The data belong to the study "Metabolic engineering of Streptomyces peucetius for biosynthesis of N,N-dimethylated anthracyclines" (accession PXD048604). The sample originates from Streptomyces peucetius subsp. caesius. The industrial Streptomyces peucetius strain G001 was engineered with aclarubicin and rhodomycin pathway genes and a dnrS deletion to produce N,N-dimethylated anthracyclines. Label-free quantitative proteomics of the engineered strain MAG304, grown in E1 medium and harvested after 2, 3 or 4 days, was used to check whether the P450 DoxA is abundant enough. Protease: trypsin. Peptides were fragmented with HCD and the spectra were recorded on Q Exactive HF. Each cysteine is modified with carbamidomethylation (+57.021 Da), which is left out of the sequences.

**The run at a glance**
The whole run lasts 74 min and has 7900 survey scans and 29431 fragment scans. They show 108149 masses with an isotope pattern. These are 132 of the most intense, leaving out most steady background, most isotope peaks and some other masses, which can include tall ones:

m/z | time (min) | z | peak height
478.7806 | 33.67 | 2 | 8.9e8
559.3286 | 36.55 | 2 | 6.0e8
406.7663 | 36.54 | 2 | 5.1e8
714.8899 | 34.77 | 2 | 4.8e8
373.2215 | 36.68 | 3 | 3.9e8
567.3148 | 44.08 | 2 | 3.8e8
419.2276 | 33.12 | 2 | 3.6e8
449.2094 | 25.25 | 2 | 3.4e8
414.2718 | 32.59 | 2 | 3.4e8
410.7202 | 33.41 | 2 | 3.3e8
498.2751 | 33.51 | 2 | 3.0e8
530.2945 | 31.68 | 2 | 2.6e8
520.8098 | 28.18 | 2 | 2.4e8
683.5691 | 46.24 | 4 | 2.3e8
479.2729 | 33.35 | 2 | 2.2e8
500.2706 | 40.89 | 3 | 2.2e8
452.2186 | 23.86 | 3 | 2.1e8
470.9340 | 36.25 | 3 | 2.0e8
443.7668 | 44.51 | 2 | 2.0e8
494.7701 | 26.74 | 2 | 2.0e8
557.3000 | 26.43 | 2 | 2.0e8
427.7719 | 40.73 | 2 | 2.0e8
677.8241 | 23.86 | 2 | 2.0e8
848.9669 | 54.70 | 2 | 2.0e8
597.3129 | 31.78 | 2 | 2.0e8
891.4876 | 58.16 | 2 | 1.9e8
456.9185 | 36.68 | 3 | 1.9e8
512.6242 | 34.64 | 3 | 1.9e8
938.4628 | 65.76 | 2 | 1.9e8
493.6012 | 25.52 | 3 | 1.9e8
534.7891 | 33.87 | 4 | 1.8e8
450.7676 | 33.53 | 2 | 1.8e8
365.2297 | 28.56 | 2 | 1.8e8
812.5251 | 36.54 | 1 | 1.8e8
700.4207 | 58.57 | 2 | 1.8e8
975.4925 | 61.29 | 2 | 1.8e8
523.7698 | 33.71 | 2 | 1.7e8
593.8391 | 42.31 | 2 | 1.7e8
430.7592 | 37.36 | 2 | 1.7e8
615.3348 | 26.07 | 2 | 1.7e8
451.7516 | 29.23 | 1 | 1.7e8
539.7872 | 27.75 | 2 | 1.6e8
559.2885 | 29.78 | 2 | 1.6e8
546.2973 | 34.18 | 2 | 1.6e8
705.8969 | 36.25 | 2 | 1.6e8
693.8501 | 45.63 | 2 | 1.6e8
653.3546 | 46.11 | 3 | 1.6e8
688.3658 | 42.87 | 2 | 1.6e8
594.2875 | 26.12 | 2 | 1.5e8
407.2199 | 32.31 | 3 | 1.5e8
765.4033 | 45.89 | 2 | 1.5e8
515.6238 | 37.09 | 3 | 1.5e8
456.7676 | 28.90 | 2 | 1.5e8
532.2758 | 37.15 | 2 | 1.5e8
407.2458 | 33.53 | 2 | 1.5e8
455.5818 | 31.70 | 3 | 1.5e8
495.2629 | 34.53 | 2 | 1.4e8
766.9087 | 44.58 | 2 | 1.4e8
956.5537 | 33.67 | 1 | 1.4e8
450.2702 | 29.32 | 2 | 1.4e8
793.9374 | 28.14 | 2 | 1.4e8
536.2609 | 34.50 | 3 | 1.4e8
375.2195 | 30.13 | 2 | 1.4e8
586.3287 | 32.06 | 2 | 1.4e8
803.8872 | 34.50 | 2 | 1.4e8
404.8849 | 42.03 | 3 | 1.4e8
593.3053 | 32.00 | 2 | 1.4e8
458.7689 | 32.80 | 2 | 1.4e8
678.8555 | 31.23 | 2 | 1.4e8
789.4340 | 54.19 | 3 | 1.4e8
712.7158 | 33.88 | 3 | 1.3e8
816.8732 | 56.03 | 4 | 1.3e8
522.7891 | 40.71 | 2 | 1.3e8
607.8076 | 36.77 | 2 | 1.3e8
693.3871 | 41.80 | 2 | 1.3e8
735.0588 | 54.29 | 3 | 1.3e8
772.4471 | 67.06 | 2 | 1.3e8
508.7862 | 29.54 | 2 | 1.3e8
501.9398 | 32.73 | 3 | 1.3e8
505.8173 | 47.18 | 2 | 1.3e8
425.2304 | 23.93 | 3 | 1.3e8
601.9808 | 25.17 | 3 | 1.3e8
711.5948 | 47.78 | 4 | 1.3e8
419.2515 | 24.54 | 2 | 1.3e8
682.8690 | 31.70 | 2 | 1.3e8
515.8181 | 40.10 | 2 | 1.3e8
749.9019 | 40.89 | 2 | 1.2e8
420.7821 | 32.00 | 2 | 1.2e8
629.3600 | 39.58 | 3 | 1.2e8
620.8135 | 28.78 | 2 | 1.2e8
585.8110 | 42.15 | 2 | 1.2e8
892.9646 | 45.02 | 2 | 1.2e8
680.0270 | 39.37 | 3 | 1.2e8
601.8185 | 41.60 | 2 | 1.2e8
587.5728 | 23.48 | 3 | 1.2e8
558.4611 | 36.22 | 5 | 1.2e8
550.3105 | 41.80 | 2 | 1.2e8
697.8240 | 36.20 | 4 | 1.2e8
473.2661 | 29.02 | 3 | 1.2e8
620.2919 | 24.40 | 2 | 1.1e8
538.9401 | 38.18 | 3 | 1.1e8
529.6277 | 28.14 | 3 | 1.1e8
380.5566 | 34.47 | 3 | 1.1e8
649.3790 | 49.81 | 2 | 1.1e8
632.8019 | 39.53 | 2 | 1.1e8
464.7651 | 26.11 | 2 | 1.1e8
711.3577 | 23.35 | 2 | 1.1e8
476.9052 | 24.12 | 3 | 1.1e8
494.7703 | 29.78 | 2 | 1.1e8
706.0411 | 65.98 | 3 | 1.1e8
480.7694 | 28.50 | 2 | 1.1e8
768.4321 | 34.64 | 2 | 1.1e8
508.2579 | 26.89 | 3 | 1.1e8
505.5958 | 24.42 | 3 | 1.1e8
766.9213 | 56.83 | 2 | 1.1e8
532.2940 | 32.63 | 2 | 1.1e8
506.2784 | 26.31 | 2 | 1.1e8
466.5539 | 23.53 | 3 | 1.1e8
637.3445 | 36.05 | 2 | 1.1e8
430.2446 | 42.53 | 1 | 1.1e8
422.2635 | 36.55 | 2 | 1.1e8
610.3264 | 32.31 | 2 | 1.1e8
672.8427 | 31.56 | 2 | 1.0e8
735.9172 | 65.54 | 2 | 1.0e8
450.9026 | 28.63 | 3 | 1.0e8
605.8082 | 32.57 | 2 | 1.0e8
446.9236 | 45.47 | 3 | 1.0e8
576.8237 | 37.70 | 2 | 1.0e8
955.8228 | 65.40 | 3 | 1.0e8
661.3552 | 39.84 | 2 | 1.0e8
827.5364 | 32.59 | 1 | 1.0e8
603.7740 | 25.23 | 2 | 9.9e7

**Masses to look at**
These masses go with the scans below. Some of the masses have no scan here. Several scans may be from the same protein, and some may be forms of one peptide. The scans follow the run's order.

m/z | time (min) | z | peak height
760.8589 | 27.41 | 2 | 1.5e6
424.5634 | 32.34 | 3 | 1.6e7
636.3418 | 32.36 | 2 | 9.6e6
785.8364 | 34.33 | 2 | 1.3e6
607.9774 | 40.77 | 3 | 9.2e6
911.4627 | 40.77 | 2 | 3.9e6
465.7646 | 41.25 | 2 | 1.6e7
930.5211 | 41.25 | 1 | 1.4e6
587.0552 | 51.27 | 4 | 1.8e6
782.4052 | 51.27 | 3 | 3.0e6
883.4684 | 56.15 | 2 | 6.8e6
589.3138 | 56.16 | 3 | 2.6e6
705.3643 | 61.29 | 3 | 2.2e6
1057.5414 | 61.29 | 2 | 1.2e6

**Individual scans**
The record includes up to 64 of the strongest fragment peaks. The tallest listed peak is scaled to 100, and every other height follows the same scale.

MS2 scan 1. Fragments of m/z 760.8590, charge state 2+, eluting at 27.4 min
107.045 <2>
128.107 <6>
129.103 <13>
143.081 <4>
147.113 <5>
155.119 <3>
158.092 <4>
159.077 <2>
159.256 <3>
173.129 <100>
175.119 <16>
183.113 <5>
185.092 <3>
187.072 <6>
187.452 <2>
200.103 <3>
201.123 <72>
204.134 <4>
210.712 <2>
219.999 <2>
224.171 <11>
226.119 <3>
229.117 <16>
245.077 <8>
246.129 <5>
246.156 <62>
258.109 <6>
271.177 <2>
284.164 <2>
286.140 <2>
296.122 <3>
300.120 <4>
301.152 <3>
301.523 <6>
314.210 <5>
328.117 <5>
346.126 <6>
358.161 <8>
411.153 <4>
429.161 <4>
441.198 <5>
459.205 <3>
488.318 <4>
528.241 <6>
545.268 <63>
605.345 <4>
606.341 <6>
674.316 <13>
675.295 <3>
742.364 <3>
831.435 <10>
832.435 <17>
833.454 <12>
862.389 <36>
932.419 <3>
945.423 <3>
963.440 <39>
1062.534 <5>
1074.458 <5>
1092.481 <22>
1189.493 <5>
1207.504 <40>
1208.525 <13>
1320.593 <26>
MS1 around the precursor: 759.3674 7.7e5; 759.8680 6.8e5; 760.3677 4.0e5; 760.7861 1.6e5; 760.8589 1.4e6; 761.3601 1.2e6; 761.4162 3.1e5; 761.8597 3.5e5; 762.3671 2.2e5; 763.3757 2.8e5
Top candidate: TVLDETTSEPSDAR
Confidence: 0.99
Peak identities: 158.09 [y1-NH3], 159.08 [internal DA-CO], 173.13 [a2], 175.12 [y1], 183.11 [b2-H2O], 185.09 [internal PS], 187.07 [internal DA], 201.12 [b2], 229.12 [internal LD], 245.08 [internal DE], 246.16 [y2], 300.12 [internal PSD], 314.21 [b3], 328.12 [internal DET-H2O], 346.13 [internal DET], 358.16 [internal LDE], 429.16 [internal EPSD], 459.21 [internal LDET], 528.24 [y5-NH3], 545.27 [y5], 674.32 [y6], 742.36 [b7-H2O], 862.39 [y8], 945.42 [y9-H2O], 963.44 [y9], 1092.48 [y10], 1189.49 [y11-H2O], 1207.50 [y11], 1320.59 [y12]

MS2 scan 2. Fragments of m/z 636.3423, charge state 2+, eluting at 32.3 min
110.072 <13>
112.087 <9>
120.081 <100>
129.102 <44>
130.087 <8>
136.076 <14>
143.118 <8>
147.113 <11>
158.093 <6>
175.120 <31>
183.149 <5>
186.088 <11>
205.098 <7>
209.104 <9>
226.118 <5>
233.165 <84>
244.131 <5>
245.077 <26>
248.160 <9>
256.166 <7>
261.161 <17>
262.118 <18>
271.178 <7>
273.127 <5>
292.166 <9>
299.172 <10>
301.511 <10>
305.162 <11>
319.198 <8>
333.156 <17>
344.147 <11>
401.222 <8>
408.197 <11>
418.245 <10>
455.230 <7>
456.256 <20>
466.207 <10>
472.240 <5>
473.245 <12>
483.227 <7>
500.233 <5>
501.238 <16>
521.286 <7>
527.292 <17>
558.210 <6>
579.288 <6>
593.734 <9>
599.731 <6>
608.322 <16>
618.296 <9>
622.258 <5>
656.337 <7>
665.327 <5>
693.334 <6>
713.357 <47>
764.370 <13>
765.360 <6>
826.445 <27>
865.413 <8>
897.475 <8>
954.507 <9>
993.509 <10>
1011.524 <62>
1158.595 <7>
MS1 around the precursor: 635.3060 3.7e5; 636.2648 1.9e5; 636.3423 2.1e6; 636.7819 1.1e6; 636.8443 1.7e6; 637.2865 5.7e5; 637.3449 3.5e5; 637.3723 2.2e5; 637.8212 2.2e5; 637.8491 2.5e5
Top candidate: IFGGALGEAHATK
Confidence: 0.99
Peak identities: 110.07 [immonium H], 120.08 [immonium F], 129.10 [y1-H2O], 130.09 [y1-NH3], 147.11 [y1], 186.09 [internal GGA], 205.10 [internal FG], 209.10 [internal AH], 233.17 [a2], 248.16 [y2], 261.16 [b2], 262.12 [internal FGG], 299.17 [internal GGAL], 319.20 [y3], 333.16 [internal FGGA], 456.26 [y4], 527.29 [y5], 656.34 [y6], 713.36 [y7], 826.45 [y8], 897.48 [y9], 954.51 [y10], 993.51 [y11-H2O], 1011.52 [y11], 1158.60 [y12]

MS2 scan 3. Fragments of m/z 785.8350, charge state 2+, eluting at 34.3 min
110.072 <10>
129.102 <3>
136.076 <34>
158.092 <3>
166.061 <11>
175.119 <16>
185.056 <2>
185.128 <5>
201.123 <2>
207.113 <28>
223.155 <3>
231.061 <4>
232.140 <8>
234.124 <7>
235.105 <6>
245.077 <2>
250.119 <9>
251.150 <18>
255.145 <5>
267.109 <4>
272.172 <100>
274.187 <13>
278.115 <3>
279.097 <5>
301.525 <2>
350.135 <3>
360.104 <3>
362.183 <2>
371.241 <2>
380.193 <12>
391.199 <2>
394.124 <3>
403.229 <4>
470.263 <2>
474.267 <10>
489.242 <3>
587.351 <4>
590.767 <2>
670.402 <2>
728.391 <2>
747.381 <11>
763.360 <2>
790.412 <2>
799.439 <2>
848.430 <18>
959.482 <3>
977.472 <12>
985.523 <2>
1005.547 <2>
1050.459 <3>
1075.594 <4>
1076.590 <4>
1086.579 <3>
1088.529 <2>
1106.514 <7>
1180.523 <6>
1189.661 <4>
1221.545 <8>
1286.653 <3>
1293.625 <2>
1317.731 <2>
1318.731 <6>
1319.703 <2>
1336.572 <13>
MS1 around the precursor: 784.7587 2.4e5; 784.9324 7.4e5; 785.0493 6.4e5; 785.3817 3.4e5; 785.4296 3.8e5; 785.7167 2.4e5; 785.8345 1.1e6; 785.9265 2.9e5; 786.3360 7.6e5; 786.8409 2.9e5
Top candidate: AYDDEETCIAEVR
Confidence: 0.65
Also possible: AYDDEETCLAEVR (prob. 0.25)
Mass alone cannot separate the I and L versions.
Peak identities (best match): 136.08 [immonium Y], 158.09 [y1-NH3], 175.12 [y1], 207.11 [a2], 235.11 [b2], 274.19 [y2], 350.14 [b3], 360.10 [internal DDE], 394.12 [internal YDD], 403.23 [y3], 474.27 [y4], 489.24 [y8²⁺], 587.35 [y5], 747.38 [y6], 848.43 [y7], 977.47 [y8], 1106.51 [y9], 1221.55 [y10], 1336.57 [y11]

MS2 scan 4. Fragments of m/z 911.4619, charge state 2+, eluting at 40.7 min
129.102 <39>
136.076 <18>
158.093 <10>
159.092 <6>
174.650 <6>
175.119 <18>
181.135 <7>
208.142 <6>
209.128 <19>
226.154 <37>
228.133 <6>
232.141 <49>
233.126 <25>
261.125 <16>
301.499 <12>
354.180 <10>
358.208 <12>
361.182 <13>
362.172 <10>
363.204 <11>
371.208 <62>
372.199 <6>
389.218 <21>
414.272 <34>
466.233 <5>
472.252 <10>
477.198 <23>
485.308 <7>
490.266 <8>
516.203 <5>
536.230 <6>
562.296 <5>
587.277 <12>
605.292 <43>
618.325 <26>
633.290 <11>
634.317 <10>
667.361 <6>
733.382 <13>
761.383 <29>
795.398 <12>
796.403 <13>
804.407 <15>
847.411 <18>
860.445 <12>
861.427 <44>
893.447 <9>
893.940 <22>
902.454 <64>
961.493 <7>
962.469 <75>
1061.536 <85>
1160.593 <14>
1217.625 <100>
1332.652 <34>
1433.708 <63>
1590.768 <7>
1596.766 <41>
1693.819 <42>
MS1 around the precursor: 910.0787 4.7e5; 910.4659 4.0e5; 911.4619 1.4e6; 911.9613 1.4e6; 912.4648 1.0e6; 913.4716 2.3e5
Top candidate: KPYTDGVVTGWGTVEGR
Confidence: 0.99
Peak identities: 136.08 [immonium Y], 158.09 [y1-NH3], 159.09 [immonium W], 175.12 [y1], 208.14 [b2-H2O], 209.13 [b2-NH3], 226.15 [b2], 232.14 [y2], 233.13 [internal PY-CO], 261.13 [internal PY], 361.18 [y3], 362.17 [internal PYT], 371.21 [b3-H2O], 389.22 [b3], 472.25 [b4-H2O], 477.20 [internal PYTD], 490.27 [b4], 587.28 [b5-H2O], 605.29 [b5], 618.33 [y6], 633.29 [internal PYTDGV], 733.38 [a7], 761.38 [b7], 804.41 [y7], 847.41 [y16²⁺], 860.45 [b8], 861.43 [y8], 902.45 [parent-H2O²⁺], 961.49 [b9], 962.47 [y9], 1061.54 [y10], 1160.59 [y11], 1217.63 [y12], 1332.65 [y13], 1433.71 [y14], 1590.77 [b15], 1596.77 [y15], 1693.82 [y16]

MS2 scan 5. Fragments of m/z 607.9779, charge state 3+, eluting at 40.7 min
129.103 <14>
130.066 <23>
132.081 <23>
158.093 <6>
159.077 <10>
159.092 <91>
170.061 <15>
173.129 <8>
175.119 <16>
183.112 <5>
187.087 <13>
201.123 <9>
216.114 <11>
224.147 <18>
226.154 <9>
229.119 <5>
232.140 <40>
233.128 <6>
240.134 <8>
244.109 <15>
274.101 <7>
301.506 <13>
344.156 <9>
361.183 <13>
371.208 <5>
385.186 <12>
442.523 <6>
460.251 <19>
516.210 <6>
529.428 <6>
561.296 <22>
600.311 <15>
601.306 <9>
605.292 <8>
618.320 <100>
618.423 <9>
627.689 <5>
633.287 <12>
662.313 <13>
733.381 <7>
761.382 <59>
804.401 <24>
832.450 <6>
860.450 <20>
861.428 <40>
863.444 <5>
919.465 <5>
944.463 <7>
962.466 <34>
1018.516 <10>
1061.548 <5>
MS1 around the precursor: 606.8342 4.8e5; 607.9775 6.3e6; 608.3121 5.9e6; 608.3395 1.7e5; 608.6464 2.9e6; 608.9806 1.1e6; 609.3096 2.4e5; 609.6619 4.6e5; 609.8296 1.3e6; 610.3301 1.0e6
Same neutral mass as scan 4, in a different charge state and at about the same time. Shared peaks include that scan's b8, y1, y2, y3, y6, y7, y8 and y9.
Top candidate: KPYTDGVVTGWGTVEGR
Confidence: 0.99
Peak identities: 158.09 [y1-NH3], 159.08 [internal TG], 159.09 [immonium W], 173.13 [internal VT-CO], 175.12 [y1], 183.11 [internal VT-H2O], 201.12 [internal VT], 216.11 [internal GW-CO], 226.15 [b2], 229.12 [internal VE], 232.14 [y2], 244.11 [internal GW], 274.10 [internal TDG], 344.16 [y3-NH3], 361.18 [y3], 371.21 [b3-H2O], 460.25 [y4], 561.30 [y5], 600.31 [y6-H2O], 605.29 [b5], 618.32 [y6], 633.29 [internal PYTDGV], 662.31 [b6], 761.38 [b7], 804.40 [y7], 832.45 [a8], 860.45 [b8], 861.43 [y8], 944.46 [b9-NH3], 962.47 [y9], 1018.52 [b10]

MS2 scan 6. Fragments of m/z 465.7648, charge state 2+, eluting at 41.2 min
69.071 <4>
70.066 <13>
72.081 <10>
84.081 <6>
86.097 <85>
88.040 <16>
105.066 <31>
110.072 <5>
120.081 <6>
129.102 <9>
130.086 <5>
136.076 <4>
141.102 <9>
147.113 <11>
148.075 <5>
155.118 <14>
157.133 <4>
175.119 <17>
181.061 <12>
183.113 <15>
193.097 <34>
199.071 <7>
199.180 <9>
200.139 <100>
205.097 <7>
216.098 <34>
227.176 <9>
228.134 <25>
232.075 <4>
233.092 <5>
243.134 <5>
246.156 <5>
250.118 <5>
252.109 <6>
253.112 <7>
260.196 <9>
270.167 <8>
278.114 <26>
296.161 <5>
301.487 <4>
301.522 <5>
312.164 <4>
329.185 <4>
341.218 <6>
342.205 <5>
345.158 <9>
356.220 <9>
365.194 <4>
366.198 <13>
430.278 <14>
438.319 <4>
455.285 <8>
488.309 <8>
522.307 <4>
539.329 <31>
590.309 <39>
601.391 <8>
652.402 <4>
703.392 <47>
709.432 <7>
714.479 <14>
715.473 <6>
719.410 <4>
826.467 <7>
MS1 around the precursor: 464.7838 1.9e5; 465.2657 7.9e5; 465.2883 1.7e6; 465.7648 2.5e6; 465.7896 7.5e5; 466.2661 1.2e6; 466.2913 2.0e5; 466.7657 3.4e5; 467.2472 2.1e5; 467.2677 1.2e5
Top candidate: NIICALAR
Confidence: 0.99
Peak identities: 86.10 [immonium L/I], 175.12 [y1], 200.14 [a2], 228.13 [b2], 246.16 [y2], 341.22 [b3], 345.16 [internal ICA], 430.28 [y4], 590.31 [y5], 703.39 [y6]

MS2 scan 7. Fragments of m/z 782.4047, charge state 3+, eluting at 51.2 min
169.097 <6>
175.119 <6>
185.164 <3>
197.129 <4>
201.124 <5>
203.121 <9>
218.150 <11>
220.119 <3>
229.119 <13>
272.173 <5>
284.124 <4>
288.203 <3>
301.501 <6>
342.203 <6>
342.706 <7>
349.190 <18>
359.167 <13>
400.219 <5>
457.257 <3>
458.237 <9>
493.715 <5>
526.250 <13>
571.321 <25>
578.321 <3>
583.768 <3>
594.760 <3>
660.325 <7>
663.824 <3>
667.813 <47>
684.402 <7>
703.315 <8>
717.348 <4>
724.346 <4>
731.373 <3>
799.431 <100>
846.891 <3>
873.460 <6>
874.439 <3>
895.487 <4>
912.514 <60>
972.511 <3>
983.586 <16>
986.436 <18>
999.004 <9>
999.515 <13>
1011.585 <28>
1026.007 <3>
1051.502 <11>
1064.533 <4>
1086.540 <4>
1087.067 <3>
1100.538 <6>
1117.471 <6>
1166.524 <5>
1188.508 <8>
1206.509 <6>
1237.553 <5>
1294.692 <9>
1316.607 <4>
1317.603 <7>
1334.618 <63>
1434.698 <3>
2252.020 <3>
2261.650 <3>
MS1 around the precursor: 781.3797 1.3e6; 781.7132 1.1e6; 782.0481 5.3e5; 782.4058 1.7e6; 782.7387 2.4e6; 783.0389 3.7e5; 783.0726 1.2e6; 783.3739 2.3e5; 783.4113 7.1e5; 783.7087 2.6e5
Top candidate: RSDVLLDLVPADGNRPYDMAK
Confidence: 0.99
Peak identities: 169.10 [internal PA], 197.13 [internal VP], 201.12 [y2-NH3], 218.15 [y2], 229.12 [internal LD], 284.12 [internal PAD], 342.20 [internal LLD], 342.71 [b6²⁺], 349.19 [y3], 359.17 [b3], 400.22 [b7²⁺], 458.24 [b4], 526.25 [y9²⁺], 571.32 [b5], 583.77 [y10²⁺], 667.81 [y12²⁺], 684.40 [b6], 717.35 [y13²⁺], 799.43 [b7], 895.49 [b8-NH3], 912.51 [b8], 983.59 [a9], 999.00 [b18²⁺], 999.52 [b18²⁺ iso1], 1011.59 [b9], 1051.50 [y9], 1064.53 [b19²⁺], 1086.54 [y20-NH3²⁺], 1166.52 [y10], 1237.55 [y11], 1294.69 [b12], 1316.61 [y12-H2O], 1317.60 [y12-NH3], 1334.62 [y12]

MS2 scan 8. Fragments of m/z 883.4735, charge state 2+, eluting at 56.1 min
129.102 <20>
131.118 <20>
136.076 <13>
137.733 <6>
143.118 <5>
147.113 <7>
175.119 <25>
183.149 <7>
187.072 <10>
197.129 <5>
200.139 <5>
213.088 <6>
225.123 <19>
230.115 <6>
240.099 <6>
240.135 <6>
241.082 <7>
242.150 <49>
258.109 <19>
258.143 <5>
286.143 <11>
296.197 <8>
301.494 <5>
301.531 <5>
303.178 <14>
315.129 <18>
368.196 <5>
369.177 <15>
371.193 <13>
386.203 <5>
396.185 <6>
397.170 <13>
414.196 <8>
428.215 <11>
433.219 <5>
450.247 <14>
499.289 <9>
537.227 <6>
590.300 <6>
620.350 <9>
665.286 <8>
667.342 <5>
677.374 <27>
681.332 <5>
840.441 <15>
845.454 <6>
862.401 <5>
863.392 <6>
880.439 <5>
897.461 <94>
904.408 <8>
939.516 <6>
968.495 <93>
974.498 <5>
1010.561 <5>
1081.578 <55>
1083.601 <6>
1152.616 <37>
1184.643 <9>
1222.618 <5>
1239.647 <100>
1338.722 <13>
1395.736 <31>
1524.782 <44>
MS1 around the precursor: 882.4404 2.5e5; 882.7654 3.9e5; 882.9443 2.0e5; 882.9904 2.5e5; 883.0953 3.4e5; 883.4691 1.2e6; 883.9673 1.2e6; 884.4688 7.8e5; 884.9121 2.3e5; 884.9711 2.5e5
Top candidate: IQEGVSALAGYGGIFQR
Confidence: 0.90
Peak identities: 136.08 [immonium Y], 175.12 [y1], 187.07 [internal EG], 225.12 [b2-NH3], 230.12 [internal QE-CO], 240.10 [internal QE-H2O], 240.14 [internal VSA-H2O], 242.15 [b2], 258.11 [internal QE], 258.14 [internal VSA], 303.18 [y2], 315.13 [internal QEG], 371.19 [b3], 414.20 [internal QEGV], 428.22 [b4], 433.22 [y3-NH3], 450.25 [y3], 620.35 [y5], 667.34 [b7-H2O], 677.37 [y6], 840.44 [y7], 880.44 [y8-NH3], 897.46 [y8], 968.50 [y9], 1081.58 [y10], 1152.62 [y11], 1222.62 [y12-NH3], 1239.65 [y12], 1338.72 [y13], 1395.74 [y14], 1524.78 [y15]

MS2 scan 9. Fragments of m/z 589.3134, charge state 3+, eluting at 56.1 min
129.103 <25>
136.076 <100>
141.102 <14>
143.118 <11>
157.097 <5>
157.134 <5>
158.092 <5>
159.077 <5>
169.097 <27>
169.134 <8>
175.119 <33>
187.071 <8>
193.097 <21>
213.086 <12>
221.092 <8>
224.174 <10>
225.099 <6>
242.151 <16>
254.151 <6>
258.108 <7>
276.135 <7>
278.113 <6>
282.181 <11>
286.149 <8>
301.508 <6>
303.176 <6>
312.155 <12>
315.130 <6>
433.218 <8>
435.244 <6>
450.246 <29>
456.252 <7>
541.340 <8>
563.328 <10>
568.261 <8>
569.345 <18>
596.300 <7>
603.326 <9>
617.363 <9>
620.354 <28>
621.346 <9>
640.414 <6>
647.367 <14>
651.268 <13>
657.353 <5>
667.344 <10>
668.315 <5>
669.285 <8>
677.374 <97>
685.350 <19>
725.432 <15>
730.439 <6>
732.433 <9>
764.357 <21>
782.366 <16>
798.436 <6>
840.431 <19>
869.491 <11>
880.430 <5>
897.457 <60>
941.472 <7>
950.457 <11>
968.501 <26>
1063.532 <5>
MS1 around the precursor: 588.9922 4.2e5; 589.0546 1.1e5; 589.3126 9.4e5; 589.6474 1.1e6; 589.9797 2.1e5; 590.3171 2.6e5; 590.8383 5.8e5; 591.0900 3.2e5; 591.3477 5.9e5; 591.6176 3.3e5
The same neutral mass as scan 8, in a different charge state and at about the same time. The peaks in common include that scan's y1, y2, y3, y5, y6, y7, y8 and y9.
Top candidate: IQEGVSALAGYGGIFQR
Confidence: 0.99
Peak identities: 129.10 [internal GV-CO], 136.08 [immonium Y], 157.10 [internal GV], 158.09 [y1-NH3], 159.08 [internal SA], 175.12 [y1], 187.07 [internal EG], 193.10 [internal GY-CO], 221.09 [internal GY], 242.15 [b2], 258.11 [internal QE], 276.14 [internal FQ], 278.11 [internal GYG], 286.15 [y2-NH3], 303.18 [y2], 315.13 [internal QEG], 433.22 [y3-NH3], 450.25 [y3], 563.33 [y4], 596.30 [b6-H2O], 603.33 [y5-NH3], 620.35 [y5], 657.35 [a7], 667.34 [b7-H2O], 668.32 [b7-NH3], 677.37 [y6], 685.35 [b7], 798.44 [b8], 840.43 [y7], 880.43 [y8-NH3], 897.46 [y8], 968.50 [y9]

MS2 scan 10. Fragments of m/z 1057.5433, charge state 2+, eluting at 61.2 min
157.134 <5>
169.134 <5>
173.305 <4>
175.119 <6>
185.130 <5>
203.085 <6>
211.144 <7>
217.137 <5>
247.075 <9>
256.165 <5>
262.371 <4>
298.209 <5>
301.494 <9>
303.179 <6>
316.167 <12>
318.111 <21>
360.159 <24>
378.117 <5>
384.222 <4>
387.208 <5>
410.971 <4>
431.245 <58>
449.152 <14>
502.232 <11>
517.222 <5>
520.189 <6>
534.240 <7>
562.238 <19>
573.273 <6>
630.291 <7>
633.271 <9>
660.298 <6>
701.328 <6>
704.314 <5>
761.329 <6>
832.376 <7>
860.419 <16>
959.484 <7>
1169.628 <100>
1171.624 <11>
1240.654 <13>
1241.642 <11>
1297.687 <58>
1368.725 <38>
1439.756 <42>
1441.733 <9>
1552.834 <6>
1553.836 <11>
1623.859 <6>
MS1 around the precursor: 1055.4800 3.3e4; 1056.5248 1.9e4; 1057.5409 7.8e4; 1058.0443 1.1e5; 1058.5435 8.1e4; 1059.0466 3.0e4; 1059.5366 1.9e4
Top candidate: IMDMAIAAGAPLVSLNDGAGAR
Confidence: 0.99
Peak identities: 157.13 [internal AI-CO], 175.12 [y1], 185.13 [internal AI], 203.09 [internal MA], 211.14 [internal PL], 217.14 [a2], 247.08 [internal MD], 256.17 [internal AIA], 303.18 [y3], 316.17 [internal MAI], 318.11 [internal DMA], 360.16 [b3], 378.12 [internal MDM], 387.21 [internal MAIA], 431.25 [y5], 449.15 [internal MDMA], 534.24 [a5], 562.24 [b5], 660.30 [y7], 860.42 [y9], 959.48 [y10], 1169.63 [y12], 1240.65 [y13], 1297.69 [y14], 1368.73 [y15], 1439.76 [y16], 1552.83 [y17], 1553.84 [y17 iso1], 1623.86 [y18]

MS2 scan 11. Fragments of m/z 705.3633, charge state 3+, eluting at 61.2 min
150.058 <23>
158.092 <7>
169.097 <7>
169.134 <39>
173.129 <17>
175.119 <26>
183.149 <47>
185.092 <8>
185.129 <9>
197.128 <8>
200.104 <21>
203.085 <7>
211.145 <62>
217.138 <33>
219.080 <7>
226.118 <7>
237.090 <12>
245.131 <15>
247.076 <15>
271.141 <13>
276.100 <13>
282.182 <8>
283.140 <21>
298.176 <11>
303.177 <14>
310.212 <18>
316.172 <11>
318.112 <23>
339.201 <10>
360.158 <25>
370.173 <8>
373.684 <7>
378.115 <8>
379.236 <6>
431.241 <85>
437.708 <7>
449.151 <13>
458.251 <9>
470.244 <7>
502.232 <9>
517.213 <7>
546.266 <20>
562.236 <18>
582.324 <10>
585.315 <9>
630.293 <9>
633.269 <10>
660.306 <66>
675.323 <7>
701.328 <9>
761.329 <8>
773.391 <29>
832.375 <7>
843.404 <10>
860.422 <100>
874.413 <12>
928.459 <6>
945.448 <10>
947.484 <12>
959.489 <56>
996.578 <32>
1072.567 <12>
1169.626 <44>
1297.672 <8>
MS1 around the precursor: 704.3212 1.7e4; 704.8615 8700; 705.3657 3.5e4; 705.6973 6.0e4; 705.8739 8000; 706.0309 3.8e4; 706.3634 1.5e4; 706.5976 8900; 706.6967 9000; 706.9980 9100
Same neutral mass as scan 10, at another charge and at about the same time. Shared peaks include scan 10's y1, y3, y5, y7, y9, y10, y12 and y14.
Top candidate: IMDMAIAAGAPLVSLNDGAGAR
Confidence: 0.99
Peak identities: 158.09 [y1-NH3], 169.10 [internal AP], 175.12 [y1], 183.15 [internal PL-CO], 185.13 [internal AI], 200.10 [internal AAG], 203.09 [internal MA], 211.15 [internal PL], 217.14 [a2], 219.08 [internal MD-CO], 226.12 [internal GAP], 245.13 [b2], 247.08 [internal MD], 271.14 [internal AAGA], 282.18 [internal APL], 303.18 [y3], 310.21 [internal PLV], 318.11 [internal DMA], 339.20 [internal GAPL], 360.16 [b3], 378.12 [internal MDM], 431.24 [y5], 449.15 [internal MDMA], 546.27 [y6], 562.24 [b5], 585.32 [y12²⁺], 660.31 [y7], 675.32 [b6], 773.39 [y8], 843.40 [y9-NH3], 860.42 [y9], 874.41 [b9], 945.45 [b10], 959.49 [y10], 1072.57 [y11], 1169.63 [y12], 1297.67 [y14]

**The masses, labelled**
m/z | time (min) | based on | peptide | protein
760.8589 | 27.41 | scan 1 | TVLDETTSEPSDAR | Acyl-CoA carboxylase subunit beta (A0ABY6IC74)
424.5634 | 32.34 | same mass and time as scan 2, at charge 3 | IFGGALGEAHATK | Acyl-CoA carboxylase subunit beta (A0ABY6IC74)
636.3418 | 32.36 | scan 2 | IFGGALGEAHATK | Acyl-CoA carboxylase subunit beta (A0ABY6IC74)
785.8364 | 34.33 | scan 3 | AYDDEETCIAEVR (I or L uncertain) | Acyl-CoA carboxylase subunit beta (A0ABY6IC74)
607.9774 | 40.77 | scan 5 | KPYTDGVVTGWGTVEGR | Acyl-CoA carboxylase subunit beta (A0ABY6IC74)
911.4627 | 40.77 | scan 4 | KPYTDGVVTGWGTVEGR | Acyl-CoA carboxylase subunit beta (A0ABY6IC74)
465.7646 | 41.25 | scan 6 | NIICALAR | Acyl-CoA carboxylase subunit beta (A0ABY6IC74)
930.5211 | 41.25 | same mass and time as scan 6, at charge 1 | NIICALAR | Acyl-CoA carboxylase subunit beta (A0ABY6IC74)
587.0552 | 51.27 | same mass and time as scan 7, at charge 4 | RSDVLLDLVPADGNRPYDMAK | Acyl-CoA carboxylase subunit beta (A0ABY6IC74)
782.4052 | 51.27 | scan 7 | RSDVLLDLVPADGNRPYDMAK | Acyl-CoA carboxylase subunit beta (A0ABY6IC74)
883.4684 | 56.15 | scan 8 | IQEGVSALAGYGGIFQR | Acyl-CoA carboxylase subunit beta (A0ABY6IC74)
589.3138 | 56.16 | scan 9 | IQEGVSALAGYGGIFQR | Acyl-CoA carboxylase subunit beta (A0ABY6IC74)
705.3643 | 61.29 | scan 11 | IMDMAIAAGAPLVSLNDGAGAR | Acyl-CoA carboxylase subunit beta (A0ABY6IC74)
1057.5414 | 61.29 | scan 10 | IMDMAIAAGAPLVSLNDGAGAR | Acyl-CoA carboxylase subunit beta (A0ABY6IC74)

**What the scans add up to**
- Scans 1, 2, 3, 4, 5, 6, 7, 8, 9, 10 and 11: 8 peptides of Acyl-CoA carboxylase subunit beta (OGH68_26200, A0ABY6IC74). These scans cover residues 2-15, 81-97, 108-120, 124-162, 240-252, 278-298 and 319-326 of its 527 residues.